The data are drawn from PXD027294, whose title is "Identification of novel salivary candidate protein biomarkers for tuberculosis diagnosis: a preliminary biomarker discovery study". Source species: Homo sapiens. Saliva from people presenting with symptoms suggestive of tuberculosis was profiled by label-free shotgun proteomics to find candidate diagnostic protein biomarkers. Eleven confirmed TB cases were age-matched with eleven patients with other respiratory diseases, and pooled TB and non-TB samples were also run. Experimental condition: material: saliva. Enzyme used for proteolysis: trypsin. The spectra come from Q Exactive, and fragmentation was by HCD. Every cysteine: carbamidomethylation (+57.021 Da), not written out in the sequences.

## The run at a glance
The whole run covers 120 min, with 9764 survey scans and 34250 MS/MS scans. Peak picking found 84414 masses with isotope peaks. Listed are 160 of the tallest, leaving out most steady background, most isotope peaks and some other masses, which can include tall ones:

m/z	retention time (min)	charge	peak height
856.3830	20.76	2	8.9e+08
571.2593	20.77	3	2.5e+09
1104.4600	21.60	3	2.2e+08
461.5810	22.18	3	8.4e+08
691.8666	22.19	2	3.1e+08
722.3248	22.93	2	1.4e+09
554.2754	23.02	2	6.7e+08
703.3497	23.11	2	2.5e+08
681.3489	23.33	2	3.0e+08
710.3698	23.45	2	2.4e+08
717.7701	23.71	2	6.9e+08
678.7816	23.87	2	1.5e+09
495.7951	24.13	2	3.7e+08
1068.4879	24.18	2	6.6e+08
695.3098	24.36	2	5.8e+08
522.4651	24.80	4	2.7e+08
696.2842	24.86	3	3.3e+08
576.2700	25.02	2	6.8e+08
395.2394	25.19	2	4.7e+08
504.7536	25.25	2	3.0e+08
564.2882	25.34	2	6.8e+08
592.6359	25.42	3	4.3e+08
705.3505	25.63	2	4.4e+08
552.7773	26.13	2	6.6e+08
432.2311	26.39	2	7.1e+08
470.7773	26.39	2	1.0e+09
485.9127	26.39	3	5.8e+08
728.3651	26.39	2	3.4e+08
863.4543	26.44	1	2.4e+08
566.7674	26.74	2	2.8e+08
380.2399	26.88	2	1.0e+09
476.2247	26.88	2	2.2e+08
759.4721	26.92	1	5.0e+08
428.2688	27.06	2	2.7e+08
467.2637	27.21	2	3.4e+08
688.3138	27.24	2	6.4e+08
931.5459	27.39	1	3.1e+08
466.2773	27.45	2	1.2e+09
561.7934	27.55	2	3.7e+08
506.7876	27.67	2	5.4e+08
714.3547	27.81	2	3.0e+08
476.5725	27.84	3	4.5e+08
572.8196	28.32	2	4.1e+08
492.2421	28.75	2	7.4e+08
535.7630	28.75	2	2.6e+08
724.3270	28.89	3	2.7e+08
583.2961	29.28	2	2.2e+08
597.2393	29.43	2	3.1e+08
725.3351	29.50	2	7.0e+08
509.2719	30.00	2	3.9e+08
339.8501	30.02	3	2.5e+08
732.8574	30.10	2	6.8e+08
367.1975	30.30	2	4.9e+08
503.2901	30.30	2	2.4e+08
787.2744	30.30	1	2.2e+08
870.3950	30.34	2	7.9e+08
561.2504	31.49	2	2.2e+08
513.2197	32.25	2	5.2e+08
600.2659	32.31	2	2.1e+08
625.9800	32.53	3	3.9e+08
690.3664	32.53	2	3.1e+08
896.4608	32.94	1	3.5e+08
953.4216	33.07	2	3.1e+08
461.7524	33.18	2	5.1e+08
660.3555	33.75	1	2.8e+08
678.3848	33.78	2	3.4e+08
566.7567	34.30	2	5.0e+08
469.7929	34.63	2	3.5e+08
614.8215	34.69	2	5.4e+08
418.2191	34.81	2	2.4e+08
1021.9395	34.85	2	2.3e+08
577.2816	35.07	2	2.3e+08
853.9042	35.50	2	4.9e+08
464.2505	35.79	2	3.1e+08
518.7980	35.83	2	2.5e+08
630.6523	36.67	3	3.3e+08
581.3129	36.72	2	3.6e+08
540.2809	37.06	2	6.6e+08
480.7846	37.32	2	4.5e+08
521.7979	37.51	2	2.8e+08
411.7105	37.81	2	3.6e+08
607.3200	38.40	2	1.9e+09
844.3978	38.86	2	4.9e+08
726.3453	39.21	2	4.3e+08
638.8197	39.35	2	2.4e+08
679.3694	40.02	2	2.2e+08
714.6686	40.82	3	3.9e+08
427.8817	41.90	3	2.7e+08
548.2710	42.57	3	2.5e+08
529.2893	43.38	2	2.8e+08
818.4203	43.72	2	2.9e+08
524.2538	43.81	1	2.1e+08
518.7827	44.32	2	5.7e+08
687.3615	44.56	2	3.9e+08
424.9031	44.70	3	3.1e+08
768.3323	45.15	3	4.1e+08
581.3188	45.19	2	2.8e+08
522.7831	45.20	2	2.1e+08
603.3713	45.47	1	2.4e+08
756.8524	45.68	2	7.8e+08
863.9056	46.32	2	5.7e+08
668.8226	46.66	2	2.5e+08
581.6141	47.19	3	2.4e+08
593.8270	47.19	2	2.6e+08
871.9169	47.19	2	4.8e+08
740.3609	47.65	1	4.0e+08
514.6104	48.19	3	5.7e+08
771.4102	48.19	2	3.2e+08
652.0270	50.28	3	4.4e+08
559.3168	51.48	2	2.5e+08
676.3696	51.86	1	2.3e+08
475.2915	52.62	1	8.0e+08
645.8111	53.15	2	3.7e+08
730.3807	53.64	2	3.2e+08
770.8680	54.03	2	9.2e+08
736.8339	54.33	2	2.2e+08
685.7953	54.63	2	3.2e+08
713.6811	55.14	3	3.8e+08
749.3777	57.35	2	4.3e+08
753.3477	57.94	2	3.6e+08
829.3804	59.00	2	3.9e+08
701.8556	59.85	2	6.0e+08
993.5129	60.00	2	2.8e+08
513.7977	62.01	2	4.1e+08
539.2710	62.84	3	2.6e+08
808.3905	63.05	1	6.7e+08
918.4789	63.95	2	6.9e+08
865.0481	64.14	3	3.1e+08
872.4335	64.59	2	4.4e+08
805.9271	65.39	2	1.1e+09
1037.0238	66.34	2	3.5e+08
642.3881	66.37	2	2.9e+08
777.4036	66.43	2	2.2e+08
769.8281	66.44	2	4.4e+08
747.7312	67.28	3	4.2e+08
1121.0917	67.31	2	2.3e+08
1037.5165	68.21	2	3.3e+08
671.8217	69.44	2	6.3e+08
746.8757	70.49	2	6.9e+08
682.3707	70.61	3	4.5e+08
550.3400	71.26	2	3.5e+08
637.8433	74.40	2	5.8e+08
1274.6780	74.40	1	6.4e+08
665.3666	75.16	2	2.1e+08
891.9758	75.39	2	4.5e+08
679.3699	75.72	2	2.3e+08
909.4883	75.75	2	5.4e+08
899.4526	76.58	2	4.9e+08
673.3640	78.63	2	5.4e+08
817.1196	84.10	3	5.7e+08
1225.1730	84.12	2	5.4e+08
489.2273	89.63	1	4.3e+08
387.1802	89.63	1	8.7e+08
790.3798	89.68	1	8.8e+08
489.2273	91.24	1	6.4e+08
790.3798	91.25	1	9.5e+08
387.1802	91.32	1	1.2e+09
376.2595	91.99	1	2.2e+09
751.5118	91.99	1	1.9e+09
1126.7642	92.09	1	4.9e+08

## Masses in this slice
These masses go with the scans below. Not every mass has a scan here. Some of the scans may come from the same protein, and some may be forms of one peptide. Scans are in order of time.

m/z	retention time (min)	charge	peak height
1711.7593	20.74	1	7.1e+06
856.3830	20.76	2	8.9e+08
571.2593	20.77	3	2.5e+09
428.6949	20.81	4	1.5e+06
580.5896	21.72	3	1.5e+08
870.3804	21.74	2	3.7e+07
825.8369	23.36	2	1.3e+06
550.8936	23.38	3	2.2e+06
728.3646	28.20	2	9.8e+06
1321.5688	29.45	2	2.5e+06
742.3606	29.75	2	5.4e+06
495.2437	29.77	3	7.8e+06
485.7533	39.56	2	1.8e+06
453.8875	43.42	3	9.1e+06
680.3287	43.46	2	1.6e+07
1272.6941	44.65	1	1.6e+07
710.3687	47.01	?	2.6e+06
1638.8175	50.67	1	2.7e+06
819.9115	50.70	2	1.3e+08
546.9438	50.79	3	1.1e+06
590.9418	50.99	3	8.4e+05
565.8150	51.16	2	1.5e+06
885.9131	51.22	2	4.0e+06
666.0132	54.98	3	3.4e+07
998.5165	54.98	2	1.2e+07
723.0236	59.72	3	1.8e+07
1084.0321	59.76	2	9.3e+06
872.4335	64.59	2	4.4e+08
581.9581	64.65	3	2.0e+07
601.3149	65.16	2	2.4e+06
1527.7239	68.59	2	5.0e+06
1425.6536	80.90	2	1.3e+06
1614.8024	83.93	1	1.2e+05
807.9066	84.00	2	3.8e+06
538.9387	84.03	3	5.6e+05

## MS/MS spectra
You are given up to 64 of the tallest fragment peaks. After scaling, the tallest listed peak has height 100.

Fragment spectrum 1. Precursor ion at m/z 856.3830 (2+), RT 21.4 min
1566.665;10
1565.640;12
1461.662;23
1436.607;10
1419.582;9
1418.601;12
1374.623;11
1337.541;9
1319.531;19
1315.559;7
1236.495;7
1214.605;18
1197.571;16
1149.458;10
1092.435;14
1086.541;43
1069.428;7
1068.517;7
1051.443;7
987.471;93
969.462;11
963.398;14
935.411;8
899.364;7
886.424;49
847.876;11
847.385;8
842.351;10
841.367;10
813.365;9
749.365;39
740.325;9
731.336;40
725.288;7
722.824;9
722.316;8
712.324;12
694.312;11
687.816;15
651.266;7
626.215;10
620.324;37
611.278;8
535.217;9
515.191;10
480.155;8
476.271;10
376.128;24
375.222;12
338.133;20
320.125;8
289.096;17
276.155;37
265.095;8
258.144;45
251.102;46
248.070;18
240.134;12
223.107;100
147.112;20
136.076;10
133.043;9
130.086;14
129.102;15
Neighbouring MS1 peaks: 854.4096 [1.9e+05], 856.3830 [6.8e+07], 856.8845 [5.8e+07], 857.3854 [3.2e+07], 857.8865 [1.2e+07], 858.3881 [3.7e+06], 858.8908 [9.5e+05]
Top hit: SYSCQVTHEGSTVEK (confident)
Ion assignments: 129.102 is y1-H2O+; 130.086 is y1-NH3+; 133.043 is imm(C(cam)); 136.076 is imm(Y); 147.112 is y1+; 223.107 is a2+; 248.070 is int SC; 251.102 is b2+; 258.144 is y2-H2O+; 276.155 is y2+; 289.096 is int CQ; 320.125 is b3-H2O+; 338.133 is b3+; 375.222 is y3+; 376.128 is int SCQ; 476.271 is y4+; 480.155 is b4-H2O+; 620.324 is y6+; 687.816 is y12++; 722.824 is y13-NH3++; 725.288 is b6+; 731.336 is y13++; 749.365 is y7+; 847.876 is p-NH3++; 886.424 is y8+; 963.398 is b8+; 969.462 is y9-H2O+; 987.471 is y9+; 1086.541 is y10+; 1092.435 is b9+; 1149.458 is b10+; 1197.571 is y11-NH3+; 1214.605 is y11+; 1236.495 is b11+; 1319.531 is b12-H2O+; 1337.541 is b12+; 1374.623 is y12+; 1418.601 is b13-H2O+; 1419.582 is b13-NH3+; 1436.607 is b13+; 1461.662 is y13+; 1565.640 is b14+

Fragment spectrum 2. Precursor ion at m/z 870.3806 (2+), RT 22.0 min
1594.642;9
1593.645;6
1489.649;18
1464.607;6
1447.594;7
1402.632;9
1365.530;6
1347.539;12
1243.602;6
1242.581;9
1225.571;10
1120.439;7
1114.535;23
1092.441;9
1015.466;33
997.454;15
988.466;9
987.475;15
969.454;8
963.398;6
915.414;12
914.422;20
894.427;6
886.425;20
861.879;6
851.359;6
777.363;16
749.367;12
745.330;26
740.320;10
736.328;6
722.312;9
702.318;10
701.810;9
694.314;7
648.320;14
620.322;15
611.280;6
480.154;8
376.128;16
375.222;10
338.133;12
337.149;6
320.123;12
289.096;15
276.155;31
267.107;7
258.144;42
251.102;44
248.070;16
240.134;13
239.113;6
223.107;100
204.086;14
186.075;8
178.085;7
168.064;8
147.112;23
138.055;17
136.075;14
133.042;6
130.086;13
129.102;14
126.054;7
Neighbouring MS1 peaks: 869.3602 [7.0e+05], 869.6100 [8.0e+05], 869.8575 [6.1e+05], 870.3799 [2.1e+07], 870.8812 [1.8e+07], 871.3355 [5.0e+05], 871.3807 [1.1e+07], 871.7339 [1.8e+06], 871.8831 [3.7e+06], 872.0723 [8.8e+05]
Against scan 1, the neutral mass is about 28.00 Da heavier. Shared peaks include scan 1's b2+, b3+, b8+, b9+, y1+, y2+ and y3+. Shifted by that mass: scan 1's b12+ to 1365.530, b13+ to 1464.607, b14+ to 1593.645, y6+ to 648.320, y7+ to 777.363.
Top hit: SYSCQVTHEGS(fo)TVEK (tentative); else SYSCQVTHEGST(fo)VEK (doubtful)
Ion assignments under the best match: 129.102 is y1-H2O+; 130.086 is y1-NH3+; 133.042 is imm(C(cam)); 136.075 is imm(Y); 147.112 is y1+; 223.107 is a2+; 239.113 is int TH; 248.070 is int SC; 251.102 is b2+; 258.144 is y2-H2O+; 267.107 is int HE; 276.155 is y2+; 289.096 is int CQ; 320.123 is b3-H2O+; 338.133 is b3+; 375.222 is y3+; 376.128 is int SCQ; 480.154 is b4-H2O+; 648.320 is y6+; 701.810 is y12++; 702.318 is y12++ isotope; 736.328 is y13-H2O++; 745.330 is y13++; 777.363 is y7+; 914.422 is y8+; 963.398 is b8+; 997.454 is y9-H2O+; 1015.466 is y9+; 1092.441 is b9+; 1114.535 is y10+; 1225.571 is y11-NH3+; 1242.581 is y11+; 1347.539 is b12-H2O+; 1365.530 is b12+; 1402.632 is y12+; 1447.594 is b13-NH3+; 1464.607 is b13+; 1489.649 is y13+; 1593.645 is b14+; 1594.642 is b14+ isotope

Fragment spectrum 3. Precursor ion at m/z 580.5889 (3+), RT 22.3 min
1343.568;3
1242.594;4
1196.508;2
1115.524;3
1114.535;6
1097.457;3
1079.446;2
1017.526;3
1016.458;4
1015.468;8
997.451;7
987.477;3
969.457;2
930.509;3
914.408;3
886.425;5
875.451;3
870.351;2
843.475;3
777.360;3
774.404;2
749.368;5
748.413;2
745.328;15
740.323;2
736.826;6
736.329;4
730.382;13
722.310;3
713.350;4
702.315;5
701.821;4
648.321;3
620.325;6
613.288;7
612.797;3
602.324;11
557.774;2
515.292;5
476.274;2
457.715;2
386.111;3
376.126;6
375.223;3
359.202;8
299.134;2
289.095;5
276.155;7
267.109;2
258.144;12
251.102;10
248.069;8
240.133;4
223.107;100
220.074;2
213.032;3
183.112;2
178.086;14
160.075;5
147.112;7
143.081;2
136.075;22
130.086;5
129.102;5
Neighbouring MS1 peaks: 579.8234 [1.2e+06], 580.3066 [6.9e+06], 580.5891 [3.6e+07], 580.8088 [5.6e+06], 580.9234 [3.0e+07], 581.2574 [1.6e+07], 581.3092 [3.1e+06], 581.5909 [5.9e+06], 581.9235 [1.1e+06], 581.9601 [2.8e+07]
Against scan 1, the neutral mass is about 27.99 Da heavier. Recurring here: scan 1's b2+, y1+, y2+, y3+, y4+, y6+, y7+ and y8+. Shifted by that mass, divided by the ion's charge: that scan's y9+ to 1015.468, y10+ to 1114.535, y11+ to 1242.594, y12++ to 701.821, y13++ to 745.328.
Top hit: SYSCQVT(fo)HEGSTVEK (leaning); else SYSCQVTHEGS(fo)TVEK (doubtful)
Ion assignments under the best match: 129.102 is y1-H2O+; 130.086 is y1-NH3+; 136.075 is imm(Y); 147.112 is y1+; 220.074 is int SC-CO; 223.107 is a2+; 248.069 is int SC; 251.102 is b2+; 258.144 is y2-H2O+; 267.109 is int T(fo)H; 276.155 is y2+; 289.095 is int CQ; 375.223 is y3+; 376.126 is int SCQ; 476.274 is y4+; 557.774 is y10++; 612.797 is y11-H2O++; 613.288 is y11-NH3++; 620.325 is y6+; 701.821 is y12++; 736.329 is y13-H2O++; 736.826 is y13-H2O++ isotope; 745.328 is y13++; 749.368 is y7+; 886.425 is y8+; 997.451 is y9-H2O+; 1015.468 is y9+; 1114.535 is y10+; 1242.594 is y11+

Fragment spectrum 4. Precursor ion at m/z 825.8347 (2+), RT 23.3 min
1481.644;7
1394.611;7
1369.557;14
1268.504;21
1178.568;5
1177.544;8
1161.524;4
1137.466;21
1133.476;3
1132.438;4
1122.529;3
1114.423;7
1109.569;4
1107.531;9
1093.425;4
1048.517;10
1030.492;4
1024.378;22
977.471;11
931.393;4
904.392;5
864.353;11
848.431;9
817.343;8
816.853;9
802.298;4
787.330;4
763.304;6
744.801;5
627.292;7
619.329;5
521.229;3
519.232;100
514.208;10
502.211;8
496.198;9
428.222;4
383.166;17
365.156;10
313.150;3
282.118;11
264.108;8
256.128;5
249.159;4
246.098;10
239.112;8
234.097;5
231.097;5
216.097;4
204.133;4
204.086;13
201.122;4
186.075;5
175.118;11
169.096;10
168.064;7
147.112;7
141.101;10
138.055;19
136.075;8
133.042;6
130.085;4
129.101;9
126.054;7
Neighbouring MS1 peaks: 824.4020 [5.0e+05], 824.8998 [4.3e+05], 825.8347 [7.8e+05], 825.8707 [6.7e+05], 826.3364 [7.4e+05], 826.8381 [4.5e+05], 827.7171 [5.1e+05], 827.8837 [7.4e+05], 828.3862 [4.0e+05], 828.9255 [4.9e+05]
Top hit: GSHTMLCTEDPCSR (confident)
Ion assignments: 133.042 is imm(C(cam)); 175.118 is y1+; 231.097 is int TE; 239.112 is int HT; 264.108 is b3-H2O+; 282.118 is b3+; 365.156 is b4-H2O+; 383.166 is b4+; 496.198 is b5-H2O+; 502.211 is y4-NH3+; 514.208 is b5+; 519.232 is y4+; 627.292 is b6+; 744.801 is y12-H2O++; 763.304 is y6+; 787.330 is b7+; 864.353 is y7+; 1024.378 is y8+; 1114.423 is b10-H2O+; 1132.438 is b10+; 1137.466 is y9+; 1268.504 is y10+; 1369.557 is y11+

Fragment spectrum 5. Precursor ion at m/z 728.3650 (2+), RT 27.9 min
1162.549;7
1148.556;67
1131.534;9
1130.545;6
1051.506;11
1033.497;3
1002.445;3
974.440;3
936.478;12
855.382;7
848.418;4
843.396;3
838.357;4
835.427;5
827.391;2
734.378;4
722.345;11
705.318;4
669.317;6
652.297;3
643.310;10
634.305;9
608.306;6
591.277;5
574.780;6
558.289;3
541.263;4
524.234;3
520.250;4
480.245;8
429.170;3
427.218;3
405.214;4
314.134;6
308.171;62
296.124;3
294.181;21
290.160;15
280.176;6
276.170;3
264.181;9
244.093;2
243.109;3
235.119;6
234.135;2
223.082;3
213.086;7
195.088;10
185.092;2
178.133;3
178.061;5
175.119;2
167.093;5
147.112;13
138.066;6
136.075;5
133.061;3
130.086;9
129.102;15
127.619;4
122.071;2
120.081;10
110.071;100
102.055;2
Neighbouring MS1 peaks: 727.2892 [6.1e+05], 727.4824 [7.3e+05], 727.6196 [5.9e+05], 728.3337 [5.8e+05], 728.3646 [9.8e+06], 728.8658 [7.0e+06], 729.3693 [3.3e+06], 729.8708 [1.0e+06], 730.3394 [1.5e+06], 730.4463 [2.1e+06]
Top hit: LGHPDTLNQGEFK (confident)
Ion assignments: 102.055 is imm(E); 110.071 is imm(H); 120.081 is imm(F); 129.102 is y1-H2O+; 130.086 is y1-NH3+; 147.112 is y1+; 167.093 is int GH-CO; 185.092 is int PD-CO; 195.088 is int GH; 213.086 is int PD; 235.119 is int HP; 243.109 is int NQ; 276.170 is y2-H2O+; 280.176 is a3+; 290.160 is b3-H2O+; 294.181 is y2+; 296.124 is int PDT-H2O; 308.171 is b3+; 314.134 is int PDT; 405.214 is y3-H2O+; 427.218 is int PDTL; 429.170 is int NQGE; 480.245 is y4+; 520.250 is b5+; 541.263 is int PDTLN; 574.780 is y10++; 591.277 is y5-NH3+; 608.306 is y5+; 634.305 is y11-H2O++; 643.310 is y11++; 669.317 is int PDTLNQ; 705.318 is y6-NH3+; 722.345 is y6+; 734.378 is b7+; 835.427 is y7+; 848.418 is b8+; 936.478 is y8+; 1033.497 is b10+; 1051.506 is y9+; 1130.545 is y10-H2O+; 1131.534 is y10-NH3+; 1148.556 is y10+; 1162.549 is b11+

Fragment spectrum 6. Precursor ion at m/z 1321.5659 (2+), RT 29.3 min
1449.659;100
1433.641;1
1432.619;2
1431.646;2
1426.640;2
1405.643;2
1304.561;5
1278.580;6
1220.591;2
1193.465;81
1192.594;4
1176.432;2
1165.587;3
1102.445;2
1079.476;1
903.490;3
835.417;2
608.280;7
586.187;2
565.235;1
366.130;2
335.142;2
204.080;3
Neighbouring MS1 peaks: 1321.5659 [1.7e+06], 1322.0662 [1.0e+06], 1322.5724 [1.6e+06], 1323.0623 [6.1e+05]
Top hit: unassigned

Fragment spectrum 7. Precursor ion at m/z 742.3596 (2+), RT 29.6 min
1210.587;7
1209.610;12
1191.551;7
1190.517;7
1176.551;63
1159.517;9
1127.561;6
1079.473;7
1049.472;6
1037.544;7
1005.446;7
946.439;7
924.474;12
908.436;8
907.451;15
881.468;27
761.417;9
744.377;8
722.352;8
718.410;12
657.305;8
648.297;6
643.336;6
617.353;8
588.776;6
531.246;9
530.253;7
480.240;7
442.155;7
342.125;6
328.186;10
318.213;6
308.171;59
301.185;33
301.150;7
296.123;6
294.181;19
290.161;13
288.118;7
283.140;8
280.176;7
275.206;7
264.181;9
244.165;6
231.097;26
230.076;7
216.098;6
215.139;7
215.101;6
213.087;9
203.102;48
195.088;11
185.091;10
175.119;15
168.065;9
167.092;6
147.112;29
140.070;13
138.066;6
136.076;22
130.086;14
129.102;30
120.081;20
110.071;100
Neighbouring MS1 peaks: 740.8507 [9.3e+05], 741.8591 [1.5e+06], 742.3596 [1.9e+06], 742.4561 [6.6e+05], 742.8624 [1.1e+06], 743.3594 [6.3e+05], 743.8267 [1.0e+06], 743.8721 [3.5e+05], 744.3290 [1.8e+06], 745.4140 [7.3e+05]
Relative to scan 5, this peptide measures about 27.99 Da heavier. Recurring here: scan 5's b3+, y1+, y2+, y4+ and y6+. Moved by the same mass, divided by the ion's charge: scan 5's y10+ to 1176.551, y10++ to 588.776, y11++ to 657.305.
Top hit: LGHPDT(fo)LNQGEFK (fairly confident)
Ion assignments: 110.071 is imm(H); 120.081 is imm(F); 129.102 is y1-H2O+; 130.086 is y1-NH3+; 147.112 is y1+; 167.092 is int GH-CO; 185.091 is int PD-CO; 195.088 is int GH; 213.087 is int PD; 280.176 is a3+; 290.161 is b3-H2O+; 294.181 is y2+; 308.171 is b3+; 480.240 is y4+; 531.246 is b10++; 588.776 is y10++; 648.297 is y11-H2O++; 657.305 is y11++; 722.352 is y6+; 744.377 is b7-H2O+; 1159.517 is y10-NH3+; 1176.551 is y10+

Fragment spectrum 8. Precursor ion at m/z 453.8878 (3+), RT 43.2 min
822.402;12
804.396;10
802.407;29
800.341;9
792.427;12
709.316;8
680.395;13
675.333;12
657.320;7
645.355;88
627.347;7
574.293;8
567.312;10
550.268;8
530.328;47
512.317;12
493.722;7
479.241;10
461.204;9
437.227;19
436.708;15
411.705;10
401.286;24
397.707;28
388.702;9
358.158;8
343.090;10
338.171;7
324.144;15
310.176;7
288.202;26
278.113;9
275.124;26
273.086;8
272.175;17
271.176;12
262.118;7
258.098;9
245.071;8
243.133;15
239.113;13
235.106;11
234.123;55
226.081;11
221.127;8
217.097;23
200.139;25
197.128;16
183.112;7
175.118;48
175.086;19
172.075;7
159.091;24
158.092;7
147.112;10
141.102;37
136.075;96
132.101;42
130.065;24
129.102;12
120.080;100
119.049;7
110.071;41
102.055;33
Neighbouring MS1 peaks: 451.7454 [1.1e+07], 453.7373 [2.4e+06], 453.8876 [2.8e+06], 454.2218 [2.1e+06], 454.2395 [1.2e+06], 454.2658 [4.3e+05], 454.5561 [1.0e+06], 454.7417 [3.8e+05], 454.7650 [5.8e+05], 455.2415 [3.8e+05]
Top hit: IWHHTFYNEL (fairly confident)
Ion assignments: 102.055 is imm(E); 110.071 is imm(H); 120.080 is imm(F); 132.101 is y1+; 136.075 is imm(Y); 159.091 is imm(W); 243.133 is y2-H2O+; 272.175 is a2+; 338.171 is b5++; 358.158 is y3-NH3+; 411.705 is b6++; 437.227 is b3+; 461.204 is int WHH; 574.293 is b4+; 657.320 is b5-H2O+; 675.333 is b5+; 804.396 is b6-H2O+; 822.402 is b6+

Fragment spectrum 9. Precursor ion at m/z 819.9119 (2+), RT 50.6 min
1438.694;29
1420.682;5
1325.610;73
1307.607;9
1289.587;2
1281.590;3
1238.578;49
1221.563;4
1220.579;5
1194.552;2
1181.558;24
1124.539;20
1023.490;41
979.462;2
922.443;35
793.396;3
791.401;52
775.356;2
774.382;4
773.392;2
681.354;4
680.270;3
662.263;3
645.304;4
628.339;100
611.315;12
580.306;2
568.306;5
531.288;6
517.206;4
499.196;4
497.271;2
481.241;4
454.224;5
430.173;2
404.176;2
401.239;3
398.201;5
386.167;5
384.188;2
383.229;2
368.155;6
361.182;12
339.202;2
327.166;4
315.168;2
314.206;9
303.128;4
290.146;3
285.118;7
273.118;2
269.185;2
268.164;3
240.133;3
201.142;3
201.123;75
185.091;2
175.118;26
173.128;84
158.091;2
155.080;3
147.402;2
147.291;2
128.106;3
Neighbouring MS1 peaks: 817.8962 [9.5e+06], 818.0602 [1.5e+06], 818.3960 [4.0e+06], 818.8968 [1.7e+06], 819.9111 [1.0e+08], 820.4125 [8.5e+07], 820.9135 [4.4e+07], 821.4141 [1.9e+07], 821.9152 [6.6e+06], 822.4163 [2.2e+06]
Top hit: TVLSGGTTMYPGIADR (confident)
Ion assignments: 155.080 is int PG; 158.091 is y1-NH3+; 173.128 is a2+; 175.118 is y1+; 201.123 is b2+; 268.164 is int PGI; 273.118 is y2-NH3+; 290.146 is y2+; 303.128 is int SGGT; 314.206 is b3+; 339.202 is int PGIA; 361.182 is y3+; 383.229 is b4-H2O+; 401.239 is b4+; 497.271 is b6-H2O+; 531.288 is y5+; 611.315 is y6-NH3+; 628.339 is y6+; 773.392 is y7-H2O+; 774.382 is y7-NH3+; 791.401 is y7+; 922.443 is y8+; 1023.490 is y9+; 1124.539 is y10+; 1181.558 is y11+; 1220.579 is y12-H2O+; 1221.563 is y12-NH3+; 1238.578 is y12+; 1307.607 is y13-H2O+; 1325.610 is y13+; 1420.682 is y14-H2O+; 1438.694 is y14+

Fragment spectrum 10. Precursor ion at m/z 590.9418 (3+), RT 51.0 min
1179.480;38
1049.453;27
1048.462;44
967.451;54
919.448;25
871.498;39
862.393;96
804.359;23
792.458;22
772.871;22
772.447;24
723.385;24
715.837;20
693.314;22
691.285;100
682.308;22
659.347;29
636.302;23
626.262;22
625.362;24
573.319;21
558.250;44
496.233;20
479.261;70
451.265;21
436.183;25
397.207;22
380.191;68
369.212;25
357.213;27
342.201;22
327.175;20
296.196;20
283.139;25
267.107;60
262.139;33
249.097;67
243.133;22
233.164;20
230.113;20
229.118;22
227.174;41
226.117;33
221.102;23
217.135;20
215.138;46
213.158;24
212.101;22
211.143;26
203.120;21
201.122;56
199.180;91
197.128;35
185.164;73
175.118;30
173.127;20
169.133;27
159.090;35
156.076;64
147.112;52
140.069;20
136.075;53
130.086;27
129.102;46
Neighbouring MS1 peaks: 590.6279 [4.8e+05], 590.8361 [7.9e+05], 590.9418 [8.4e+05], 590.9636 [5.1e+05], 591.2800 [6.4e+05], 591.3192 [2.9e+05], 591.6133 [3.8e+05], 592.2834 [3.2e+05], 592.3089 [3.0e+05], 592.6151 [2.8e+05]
Top hit: VIEHIMEDLDT(fo)NADK (fairly confident)
Ion assignments: 129.102 is y1-H2O+; 130.086 is y1-NH3+; 147.112 is y1+; 185.164 is a2+; 213.158 is b2+; 262.139 is y2+; 342.201 is b3+; 380.191 is int IEH; 451.265 is a4+; 479.261 is b4+; 558.250 is y5-H2O+; 691.285 is y6+; 723.385 is b6+; 804.359 is y7+; 967.451 is b8+; 1179.480 is y10+

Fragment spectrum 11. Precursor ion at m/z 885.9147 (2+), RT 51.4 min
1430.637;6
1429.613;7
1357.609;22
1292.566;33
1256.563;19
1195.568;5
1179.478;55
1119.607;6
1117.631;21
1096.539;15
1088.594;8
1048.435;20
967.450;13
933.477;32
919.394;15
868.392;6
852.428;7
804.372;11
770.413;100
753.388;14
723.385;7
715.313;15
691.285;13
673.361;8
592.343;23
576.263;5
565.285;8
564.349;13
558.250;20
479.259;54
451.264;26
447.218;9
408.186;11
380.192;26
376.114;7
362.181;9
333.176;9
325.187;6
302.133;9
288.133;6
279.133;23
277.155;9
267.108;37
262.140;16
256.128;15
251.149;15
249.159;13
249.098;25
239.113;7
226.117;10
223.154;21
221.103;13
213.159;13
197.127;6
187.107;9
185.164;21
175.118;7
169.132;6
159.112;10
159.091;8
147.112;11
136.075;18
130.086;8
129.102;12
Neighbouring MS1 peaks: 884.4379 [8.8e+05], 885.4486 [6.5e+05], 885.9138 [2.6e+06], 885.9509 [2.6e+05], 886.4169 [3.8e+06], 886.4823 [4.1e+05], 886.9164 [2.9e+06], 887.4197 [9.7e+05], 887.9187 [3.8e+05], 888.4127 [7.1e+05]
Same neutral mass as scan 10, at another charge and at about the same time. Shared peaks include that scan's b4+, b6+, b8+, y1+, y2+, y6+, y7+ and y10+.
Top hit: VIEHIMEDLDT(fo)NADK (fairly confident)
Ion assignments: 129.102 is y1-H2O+; 130.086 is y1-NH3+; 147.112 is y1+; 185.164 is a2+; 213.159 is b2+; 262.140 is y2+; 333.176 is y3+; 362.181 is int IEH-H2O; 376.114 is int MED; 380.192 is int IEH; 447.218 is y4+; 451.264 is a4+; 479.259 is b4+; 558.250 is y5-H2O+; 564.349 is a5+; 576.263 is y5+; 592.343 is b5+; 691.285 is y6+; 715.313 is y12++; 723.385 is b6+; 804.372 is y7+; 852.428 is b7+; 919.394 is y8+; 967.450 is b8+; 1048.435 is y9+; 1179.478 is y10+; 1195.568 is b10+; 1292.566 is y11+; 1429.613 is y12+

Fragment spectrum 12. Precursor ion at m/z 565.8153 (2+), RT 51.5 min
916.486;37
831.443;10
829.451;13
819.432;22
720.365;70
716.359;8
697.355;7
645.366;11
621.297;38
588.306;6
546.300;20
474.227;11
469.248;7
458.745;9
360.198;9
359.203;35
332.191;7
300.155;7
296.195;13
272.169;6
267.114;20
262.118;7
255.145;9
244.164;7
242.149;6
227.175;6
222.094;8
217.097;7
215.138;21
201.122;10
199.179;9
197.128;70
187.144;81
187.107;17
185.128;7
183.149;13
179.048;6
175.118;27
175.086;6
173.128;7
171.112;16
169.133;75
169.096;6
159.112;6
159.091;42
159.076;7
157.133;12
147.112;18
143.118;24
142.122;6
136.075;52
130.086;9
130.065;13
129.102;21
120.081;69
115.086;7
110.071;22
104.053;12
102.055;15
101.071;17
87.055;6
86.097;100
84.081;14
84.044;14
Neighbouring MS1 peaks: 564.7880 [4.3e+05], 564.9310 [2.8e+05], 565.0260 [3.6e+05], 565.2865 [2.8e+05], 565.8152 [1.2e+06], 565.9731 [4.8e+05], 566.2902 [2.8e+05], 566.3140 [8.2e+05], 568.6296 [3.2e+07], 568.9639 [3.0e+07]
Top hit: TLPVVFDSPR (confident)
Ion assignments: 86.097 is imm(L/I); 120.081 is imm(F); 175.118 is y1+; 187.144 is a2+; 197.128 is b2-H2O+; 215.138 is b2+; 255.145 is y2-NH3+; 272.169 is y2+; 296.195 is int PVV; 359.203 is y3+; 458.745 is y8++; 474.227 is y4+; 621.297 is y5+; 720.365 is y6+; 819.432 is y7+; 916.486 is y8+

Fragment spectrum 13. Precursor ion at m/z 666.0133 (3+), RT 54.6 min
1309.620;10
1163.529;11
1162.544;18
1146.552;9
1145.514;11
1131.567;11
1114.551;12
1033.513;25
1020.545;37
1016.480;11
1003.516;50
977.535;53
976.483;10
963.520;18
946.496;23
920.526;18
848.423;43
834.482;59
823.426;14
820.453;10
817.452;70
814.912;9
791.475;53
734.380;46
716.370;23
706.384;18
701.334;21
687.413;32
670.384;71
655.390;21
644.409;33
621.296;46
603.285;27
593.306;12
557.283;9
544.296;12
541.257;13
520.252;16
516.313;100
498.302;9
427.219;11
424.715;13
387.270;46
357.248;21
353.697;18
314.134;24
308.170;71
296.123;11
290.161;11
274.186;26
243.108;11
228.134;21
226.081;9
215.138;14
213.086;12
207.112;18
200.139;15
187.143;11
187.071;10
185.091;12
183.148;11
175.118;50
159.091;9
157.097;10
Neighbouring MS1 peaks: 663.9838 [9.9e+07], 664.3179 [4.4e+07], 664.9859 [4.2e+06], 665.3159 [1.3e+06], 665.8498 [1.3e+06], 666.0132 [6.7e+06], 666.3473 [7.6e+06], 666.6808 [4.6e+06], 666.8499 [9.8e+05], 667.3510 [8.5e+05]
Compared with scan 5, this peptide measures about 540.30 Da heavier. Shared peaks include that scan's b3+, b5+, b7+, b8+ and b11+. Shifted by that mass: that scan's y1+ to 687.413 (y5+ here), y2+ to 834.482 (y6+ here), y4+ to 1020.545 (y8+ here).
Top hit: LGHPDTLNQGEFK(carb)ELVR (fairly confident)
Ion assignments: 175.118 is y1+; 185.091 is int PD-CO; 187.071 is int GE; 187.143 is int TL-CO; 200.139 is int LN-CO; 213.086 is int PD; 215.138 is int TL; 228.134 is int LN; 243.108 is int NQ; 274.186 is y2+; 290.161 is b3-H2O+; 296.123 is int PDT-H2O; 308.170 is b3+; 314.134 is int PDT; 387.270 is y3+; 424.715 is b8++; 427.219 is int PDTL; 498.302 is y4-H2O+; 516.313 is y4+; 520.252 is b5+; 541.257 is int PDTLN; 593.306 is a6+; 603.285 is b6-H2O+; 621.296 is b6+; 670.384 is y5-NH3+; 687.413 is y5+; 706.384 is a7+; 716.370 is b7-H2O+; 734.380 is b7+; 817.452 is y6-NH3+; 834.482 is y6+; 848.423 is b8+; 946.496 is y7-NH3+; 963.520 is y7+; 976.483 is b9+; 1003.516 is y8-NH3+; 1016.480 is b10-NH3+; 1020.545 is y8+; 1131.567 is y9-NH3+; 1145.514 is b11-NH3+; 1162.544 is b11+; 1309.620 is b12+

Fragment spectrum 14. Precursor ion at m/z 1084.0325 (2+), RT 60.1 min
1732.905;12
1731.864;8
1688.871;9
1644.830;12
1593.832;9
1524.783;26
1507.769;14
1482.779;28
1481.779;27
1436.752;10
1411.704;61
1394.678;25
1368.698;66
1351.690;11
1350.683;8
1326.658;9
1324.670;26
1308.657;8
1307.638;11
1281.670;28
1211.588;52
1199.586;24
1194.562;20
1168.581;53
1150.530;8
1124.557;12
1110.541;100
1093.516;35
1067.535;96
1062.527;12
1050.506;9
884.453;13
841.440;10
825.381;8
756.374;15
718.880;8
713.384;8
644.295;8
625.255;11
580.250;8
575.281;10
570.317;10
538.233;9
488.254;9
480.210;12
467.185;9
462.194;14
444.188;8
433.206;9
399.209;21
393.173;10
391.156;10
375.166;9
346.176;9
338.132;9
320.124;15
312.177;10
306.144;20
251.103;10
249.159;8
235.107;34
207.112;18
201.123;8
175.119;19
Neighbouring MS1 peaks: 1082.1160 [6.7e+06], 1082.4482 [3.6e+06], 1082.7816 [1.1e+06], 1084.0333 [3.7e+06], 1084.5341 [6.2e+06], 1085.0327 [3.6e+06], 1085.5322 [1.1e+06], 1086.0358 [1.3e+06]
Top hit: YAASSYLSLTPEQWK(carb)SHR (fairly confident)
Ion assignments: 175.119 is y1+; 201.123 is int LS; 207.112 is a2+; 235.107 is b2+; 251.103 is int SY; 306.144 is b3+; 312.177 is y2+; 320.124 is int SSY-H2O; 338.132 is int SSY; 375.166 is b4-H2O+; 393.173 is b4+; 399.209 is y3+; 444.188 is int EQW; 462.194 is b5-H2O+; 480.210 is b5+; 625.255 is b6-H2O+; 825.381 is b8-H2O+; 884.453 is y6+; 1093.516 is y8-NH3+; 1110.541 is y8+; 1194.562 is y9-NH3+; 1211.588 is y9+; 1307.638 is y10-NH3+; 1324.670 is y10+; 1394.678 is y11-NH3+; 1411.704 is y11+; 1507.769 is y12-NH3+; 1524.783 is y12+

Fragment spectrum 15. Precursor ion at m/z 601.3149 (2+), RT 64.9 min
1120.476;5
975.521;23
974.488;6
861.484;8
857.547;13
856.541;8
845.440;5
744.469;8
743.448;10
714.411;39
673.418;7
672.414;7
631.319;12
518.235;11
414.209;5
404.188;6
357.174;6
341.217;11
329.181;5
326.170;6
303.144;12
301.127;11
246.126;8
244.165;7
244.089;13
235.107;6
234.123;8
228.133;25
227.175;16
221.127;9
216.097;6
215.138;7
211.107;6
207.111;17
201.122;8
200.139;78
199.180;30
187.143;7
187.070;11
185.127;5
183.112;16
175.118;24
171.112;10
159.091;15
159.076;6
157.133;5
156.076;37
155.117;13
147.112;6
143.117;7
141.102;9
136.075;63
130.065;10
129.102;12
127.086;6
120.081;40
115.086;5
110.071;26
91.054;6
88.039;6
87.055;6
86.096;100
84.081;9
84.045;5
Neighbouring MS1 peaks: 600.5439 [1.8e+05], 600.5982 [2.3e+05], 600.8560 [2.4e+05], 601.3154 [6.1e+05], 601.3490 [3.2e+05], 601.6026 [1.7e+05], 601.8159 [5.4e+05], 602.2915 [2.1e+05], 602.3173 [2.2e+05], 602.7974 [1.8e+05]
Top hit: NIETIINTFH (confident)
Ion assignments: 84.045 is imm(E-H2O); 86.096 is imm(L/I); 87.055 is a1+; 110.071 is imm(H); 120.081 is imm(F); 156.076 is y1+; 187.143 is int TI-CO; 199.180 is int II-CO; 200.139 is a2+; 211.107 is b2-NH3+; 215.138 is int TI; 216.097 is int NT; 227.175 is int II; 228.133 is b2+; 303.144 is y2+; 329.181 is a3+; 341.217 is int IIN; 357.174 is b3+; 404.188 is y3+; 518.235 is y4+; 631.319 is y5+; 845.440 is y7+; 974.488 is y8+

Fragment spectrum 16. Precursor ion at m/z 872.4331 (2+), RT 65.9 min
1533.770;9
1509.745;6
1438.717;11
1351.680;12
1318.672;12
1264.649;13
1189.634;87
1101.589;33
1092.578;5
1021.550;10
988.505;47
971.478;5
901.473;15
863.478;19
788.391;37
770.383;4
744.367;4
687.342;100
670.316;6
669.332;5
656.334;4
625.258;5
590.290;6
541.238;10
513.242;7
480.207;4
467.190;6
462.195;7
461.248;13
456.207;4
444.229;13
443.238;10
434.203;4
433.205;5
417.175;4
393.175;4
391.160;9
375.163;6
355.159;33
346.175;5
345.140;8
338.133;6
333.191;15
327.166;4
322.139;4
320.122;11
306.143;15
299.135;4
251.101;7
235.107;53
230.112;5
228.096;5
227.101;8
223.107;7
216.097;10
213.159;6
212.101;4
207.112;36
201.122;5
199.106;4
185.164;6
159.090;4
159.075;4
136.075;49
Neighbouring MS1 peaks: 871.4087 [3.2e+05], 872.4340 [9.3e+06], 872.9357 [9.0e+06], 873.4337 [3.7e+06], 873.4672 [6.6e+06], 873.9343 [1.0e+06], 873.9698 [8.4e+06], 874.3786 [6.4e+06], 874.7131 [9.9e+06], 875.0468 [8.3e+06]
Compared with scan 14, the neutral mass is about 423.20 Da lighter. Shared peaks include that scan's b2+, b3+, b4+ and b5+. Shifted by that mass: scan 14's y6+ to 461.248 (y3+ here), y8+ to 687.342 (y5+ here), y9+ to 788.391 (y6+ here), y10+ to 901.473 (y7+ here), y11+ to 988.505 (y8+ here).
Top hit: YAASSYLSLTPEQWK (confident)
Ion assignments: 136.075 is imm(Y); 159.075 is int AS; 159.090 is imm(W); 199.106 is int TP; 201.122 is int LS; 207.112 is a2+; 212.101 is int AAS-H2O; 223.107 is int SY-CO; 227.101 is int PE; 230.112 is int AAS; 235.107 is b2+; 251.101 is int SY; 306.143 is b3+; 320.122 is int SSY-H2O; 333.191 is y2+; 338.133 is int SSY; 355.159 is int PEQ; 375.163 is b4-H2O+; 393.175 is b4+; 443.238 is y3-H2O+; 456.207 is int TPEQ; 461.248 is y3+; 462.195 is b5-H2O+; 480.207 is b5+; 541.238 is int PEQW; 590.290 is y4+; 625.258 is b6-H2O+; 669.332 is y5-H2O+; 670.316 is y5-NH3+; 687.342 is y5+; 770.383 is y6-H2O+; 788.391 is y6+; 901.473 is y7+; 971.478 is y8-NH3+; 988.505 is y8+; 1101.589 is y9+; 1264.649 is y10+; 1351.680 is y11+; 1438.717 is y12+; 1509.745 is y13+

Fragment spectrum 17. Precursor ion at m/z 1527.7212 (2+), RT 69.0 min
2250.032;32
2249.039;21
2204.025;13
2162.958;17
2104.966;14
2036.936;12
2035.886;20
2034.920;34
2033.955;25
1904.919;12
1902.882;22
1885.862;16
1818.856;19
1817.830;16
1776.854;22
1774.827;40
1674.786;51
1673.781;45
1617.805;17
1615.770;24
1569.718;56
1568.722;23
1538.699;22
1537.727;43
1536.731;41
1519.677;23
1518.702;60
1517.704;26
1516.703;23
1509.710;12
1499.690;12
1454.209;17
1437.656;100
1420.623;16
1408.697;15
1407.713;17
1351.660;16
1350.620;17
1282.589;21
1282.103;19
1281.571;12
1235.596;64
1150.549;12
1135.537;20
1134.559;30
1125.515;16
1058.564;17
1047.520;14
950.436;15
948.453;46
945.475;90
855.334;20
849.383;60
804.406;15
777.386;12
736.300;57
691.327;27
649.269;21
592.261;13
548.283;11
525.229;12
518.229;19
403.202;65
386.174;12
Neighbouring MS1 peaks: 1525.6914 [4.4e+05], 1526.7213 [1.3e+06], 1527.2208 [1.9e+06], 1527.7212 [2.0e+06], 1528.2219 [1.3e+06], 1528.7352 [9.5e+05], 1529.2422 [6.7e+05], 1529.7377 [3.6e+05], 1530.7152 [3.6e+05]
Top hit: TLYDAELSQMQSHISDTSVVLSMDNNR (fairly confident)
Ion assignments: 386.174 is y3-NH3+; 403.202 is y3+; 518.229 is y4+; 649.269 is y5+; 736.300 is y6+; 849.383 is y7+; 948.453 is y8+; 1047.520 is y9+; 1134.559 is y10+; 1235.596 is y11+; 1350.620 is y12+; 1437.656 is y13+; 1518.702 is p-H2O++; 1774.827 is y16+; 1885.862 is y17-NH3+; 1902.882 is y17+

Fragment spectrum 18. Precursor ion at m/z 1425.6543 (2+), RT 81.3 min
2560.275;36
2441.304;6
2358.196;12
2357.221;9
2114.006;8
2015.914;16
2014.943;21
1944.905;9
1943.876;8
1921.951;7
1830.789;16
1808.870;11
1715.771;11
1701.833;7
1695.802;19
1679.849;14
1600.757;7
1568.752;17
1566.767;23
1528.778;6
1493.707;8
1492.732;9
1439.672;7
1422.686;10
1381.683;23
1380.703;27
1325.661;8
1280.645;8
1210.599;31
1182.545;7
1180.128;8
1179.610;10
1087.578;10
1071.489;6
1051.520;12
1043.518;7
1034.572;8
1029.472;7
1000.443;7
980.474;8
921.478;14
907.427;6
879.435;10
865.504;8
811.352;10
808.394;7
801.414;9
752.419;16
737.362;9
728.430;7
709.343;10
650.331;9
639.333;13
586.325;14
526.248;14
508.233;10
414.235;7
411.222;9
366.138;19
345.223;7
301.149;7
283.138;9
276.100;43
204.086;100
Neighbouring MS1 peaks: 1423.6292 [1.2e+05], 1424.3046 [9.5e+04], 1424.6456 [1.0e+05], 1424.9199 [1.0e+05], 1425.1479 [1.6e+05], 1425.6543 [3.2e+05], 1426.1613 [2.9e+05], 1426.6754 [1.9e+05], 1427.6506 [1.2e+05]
Top hit: EK(carb)LCYVALDFEQEMATAASSSSLEK (fairly confident)
Ion assignments: 283.138 is b2-H2O+; 301.149 is b2+; 414.235 is b3+; 650.331 is y6+; 737.362 is y7+; 808.394 is y8+; 879.435 is y9+; 907.427 is b7+; 980.474 is y10+; 1051.520 is y11+; 1182.545 is y12+; 1439.672 is y14+; 1715.771 is y16+; 1830.789 is y17+; 1943.876 is y18+; 2014.943 is y19+; 2114.006 is y20+

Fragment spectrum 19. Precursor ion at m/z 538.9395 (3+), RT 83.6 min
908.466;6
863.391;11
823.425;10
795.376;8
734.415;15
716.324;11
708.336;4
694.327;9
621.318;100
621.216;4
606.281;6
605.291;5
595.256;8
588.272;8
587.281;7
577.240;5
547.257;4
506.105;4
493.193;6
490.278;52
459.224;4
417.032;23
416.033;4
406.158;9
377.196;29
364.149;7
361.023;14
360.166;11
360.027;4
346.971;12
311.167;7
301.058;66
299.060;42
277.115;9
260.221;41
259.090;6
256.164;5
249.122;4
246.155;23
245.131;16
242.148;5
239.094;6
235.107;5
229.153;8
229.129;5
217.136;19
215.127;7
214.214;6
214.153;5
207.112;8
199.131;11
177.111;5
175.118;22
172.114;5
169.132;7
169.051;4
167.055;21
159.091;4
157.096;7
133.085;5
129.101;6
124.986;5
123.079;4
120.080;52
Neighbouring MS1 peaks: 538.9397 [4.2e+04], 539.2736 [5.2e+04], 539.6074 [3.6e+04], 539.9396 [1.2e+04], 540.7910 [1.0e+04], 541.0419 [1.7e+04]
Top hit: QLSFEEFIMLMAR (confident)
Ion assignments: 120.080 is imm(F); 175.118 is y1+; 207.112 is int SF-CO; 214.153 is a2+; 217.136 is int IM-CO; 229.129 is y2-NH3+; 235.107 is int SF; 242.148 is b2+; 245.131 is int IM; 246.155 is y2+; 249.122 is int FE-CO; 259.090 is int EE; 277.115 is int FE; 311.167 is y5++; 360.166 is y3-NH3+; 364.149 is int SFE; 377.196 is y3+; 406.158 is int FEE; 459.224 is b4-NH3+; 490.278 is y4+; 493.193 is int SFEE; 587.281 is b5-H2O+; 588.272 is b5-NH3+; 605.291 is b5+; 621.318 is y5+; 716.324 is b6-H2O+; 863.391 is b7-H2O+

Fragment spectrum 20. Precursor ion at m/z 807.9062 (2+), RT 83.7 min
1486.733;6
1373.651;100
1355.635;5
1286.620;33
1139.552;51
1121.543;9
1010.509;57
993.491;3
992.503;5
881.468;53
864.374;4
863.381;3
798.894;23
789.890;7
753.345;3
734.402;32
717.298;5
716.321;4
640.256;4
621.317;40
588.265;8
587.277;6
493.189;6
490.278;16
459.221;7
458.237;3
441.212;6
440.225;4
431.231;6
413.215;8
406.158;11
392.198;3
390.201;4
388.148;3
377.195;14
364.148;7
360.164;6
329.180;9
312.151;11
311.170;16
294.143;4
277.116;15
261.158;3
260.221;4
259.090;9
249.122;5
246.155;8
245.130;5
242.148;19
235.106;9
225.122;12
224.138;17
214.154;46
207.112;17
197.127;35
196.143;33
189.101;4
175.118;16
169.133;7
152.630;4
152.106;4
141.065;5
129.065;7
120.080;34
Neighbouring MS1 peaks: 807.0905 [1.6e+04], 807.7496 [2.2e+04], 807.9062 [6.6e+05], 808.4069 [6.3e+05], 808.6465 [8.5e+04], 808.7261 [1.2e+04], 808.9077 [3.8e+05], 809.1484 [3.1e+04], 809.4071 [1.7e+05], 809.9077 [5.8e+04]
The same neutral mass as scan 19, at another charge and at about the same time. The peaks in common include scan 19's b2+, y1+, y2+, y3+, y4+ and y5+.
Top hit: QLSFEEFIMLMAR (confident)
Ion assignments: 120.080 is imm(F); 175.118 is y1+; 207.112 is int SF-CO; 214.154 is a2+; 224.138 is b2-H2O+; 225.122 is b2-NH3+; 235.106 is int SF; 242.148 is b2+; 245.130 is int IM; 246.155 is y2+; 249.122 is int FE-CO; 259.090 is int EE; 261.158 is int FI; 277.116 is int FE; 311.170 is b3-H2O+; 312.151 is b3-NH3+; 329.180 is b3+; 360.164 is y3-NH3+; 364.148 is int SFE; 377.195 is y3+; 388.148 is int FEE-H2O; 390.201 is int EFI; 392.198 is int FIM; 406.158 is int FEE; 458.237 is b4-H2O+; 459.221 is b4-NH3+; 490.278 is y4+; 493.189 is int SFEE; 587.277 is b5-H2O+; 588.265 is b5-NH3+; 621.317 is y5+; 716.321 is b6-H2O+; 717.298 is b6-NH3+; 734.402 is y6+; 798.894 is p-H2O++; 863.381 is b7-H2O+; 864.374 is b7-NH3+; 881.468 is y7+; 992.503 is y8-H2O+; 993.491 is y8-NH3+; 1010.509 is y8+; 1121.543 is y9-H2O+; 1139.552 is y9+; 1286.620 is y10+; 1355.635 is y11-H2O+; 1373.651 is y11+; 1486.733 is y12+

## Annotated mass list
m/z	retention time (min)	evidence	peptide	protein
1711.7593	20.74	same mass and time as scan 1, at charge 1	SYSCQVTHEGSTVEK	IGLC2 (or a close relative)
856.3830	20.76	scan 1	SYSCQVTHEGSTVEK	IGLC2 (or a close relative)
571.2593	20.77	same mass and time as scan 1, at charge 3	SYSCQVTHEGSTVEK	IGLC2 (or a close relative)
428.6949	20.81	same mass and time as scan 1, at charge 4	SYSCQVTHEGSTVEK	IGLC2 (or a close relative)
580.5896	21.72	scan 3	SYSCQVT(fo)HEGSTVEK (site uncertain)	IGLC2 (or a close relative)
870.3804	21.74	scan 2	SYSCQVTHEGS(fo)TVEK (site uncertain)	IGLC2 (or a close relative)
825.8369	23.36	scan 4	GSHTMLCTEDPCSR	DSG3
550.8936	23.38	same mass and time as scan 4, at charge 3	GSHTMLCTEDPCSR	DSG3
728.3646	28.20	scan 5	LGHPDTLNQGEFK	S100A9
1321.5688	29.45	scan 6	unassigned	-
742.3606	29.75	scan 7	LGHPDT(fo)LNQGEFK	S100A9
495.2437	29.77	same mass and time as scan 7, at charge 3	LGHPDT(fo)LNQGEFK	S100A9
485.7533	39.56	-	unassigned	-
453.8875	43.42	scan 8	IWHHTFYNEL	ACTG1 (or a close relative)
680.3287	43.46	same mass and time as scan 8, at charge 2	IWHHTFYNEL	ACTG1 (or a close relative)
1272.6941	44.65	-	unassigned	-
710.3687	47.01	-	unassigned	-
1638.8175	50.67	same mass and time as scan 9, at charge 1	TVLSGGTTMYPGIADR	ACTG1 (or a close relative)
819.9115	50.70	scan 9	TVLSGGTTMYPGIADR	ACTG1 (or a close relative)
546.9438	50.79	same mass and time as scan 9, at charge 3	TVLSGGTTMYPGIADR	ACTG1 (or a close relative)
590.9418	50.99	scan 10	VIEHIMEDLDT(fo)NADK	S100A9
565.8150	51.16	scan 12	TLPVVFDSPR	PADI4 (or a close relative)
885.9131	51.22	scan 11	VIEHIMEDLDT(fo)NADK	S100A9
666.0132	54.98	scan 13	LGHPDTLNQGEFK(carb)ELVR	S100A9
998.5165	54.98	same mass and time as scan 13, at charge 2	LGHPDTLNQGEFK(carb)ELVR	S100A9
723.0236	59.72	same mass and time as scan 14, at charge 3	YAASSYLSLTPEQWK(carb)SHR	IGLC2 (or a close relative)
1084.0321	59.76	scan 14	YAASSYLSLTPEQWK(carb)SHR	IGLC2 (or a close relative)
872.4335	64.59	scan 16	YAASSYLSLTPEQWK	IGLC2 (or a close relative)
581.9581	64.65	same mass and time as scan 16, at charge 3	YAASSYLSLTPEQWK	IGLC2 (or a close relative)
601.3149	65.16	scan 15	NIETIINTFH	S100A9
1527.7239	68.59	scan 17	TLYDAELSQMQSHISDTSVVLSMDNNR	KRT3 (or a close relative), a contaminant
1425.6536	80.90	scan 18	EK(carb)LCYVALDFEQEMATAASSSSLEK	ACTG1 (or a close relative)
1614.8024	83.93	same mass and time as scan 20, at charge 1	QLSFEEFIMLMAR	S100A9
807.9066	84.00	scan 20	QLSFEEFIMLMAR	S100A9
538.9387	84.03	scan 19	QLSFEEFIMLMAR	S100A9

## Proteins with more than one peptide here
- Scans 1, 2, 3, 14 and 16: 3 peptides of Immunoglobulin lambda constant 2 (IGLC2, P0DOY2). These scans cover residues 66-98 of its 106 residues. Each could also come from a close relative.
- Scans 5, 7, 10, 11, 13, 15, 19 and 20: 5 peptides of Protein S100-A9 (S100A9, P06702). These scans cover residues 11-20, 26-42 and 58-85 of its 114 residues.
- Scans 8, 9 and 18: 3 peptides of Actin, cytoplasmic 2 (ACTG1, P63261). These scans cover residues 85-94, 214-238 and 297-312 of its 375 residues. Each could also come from a close relative.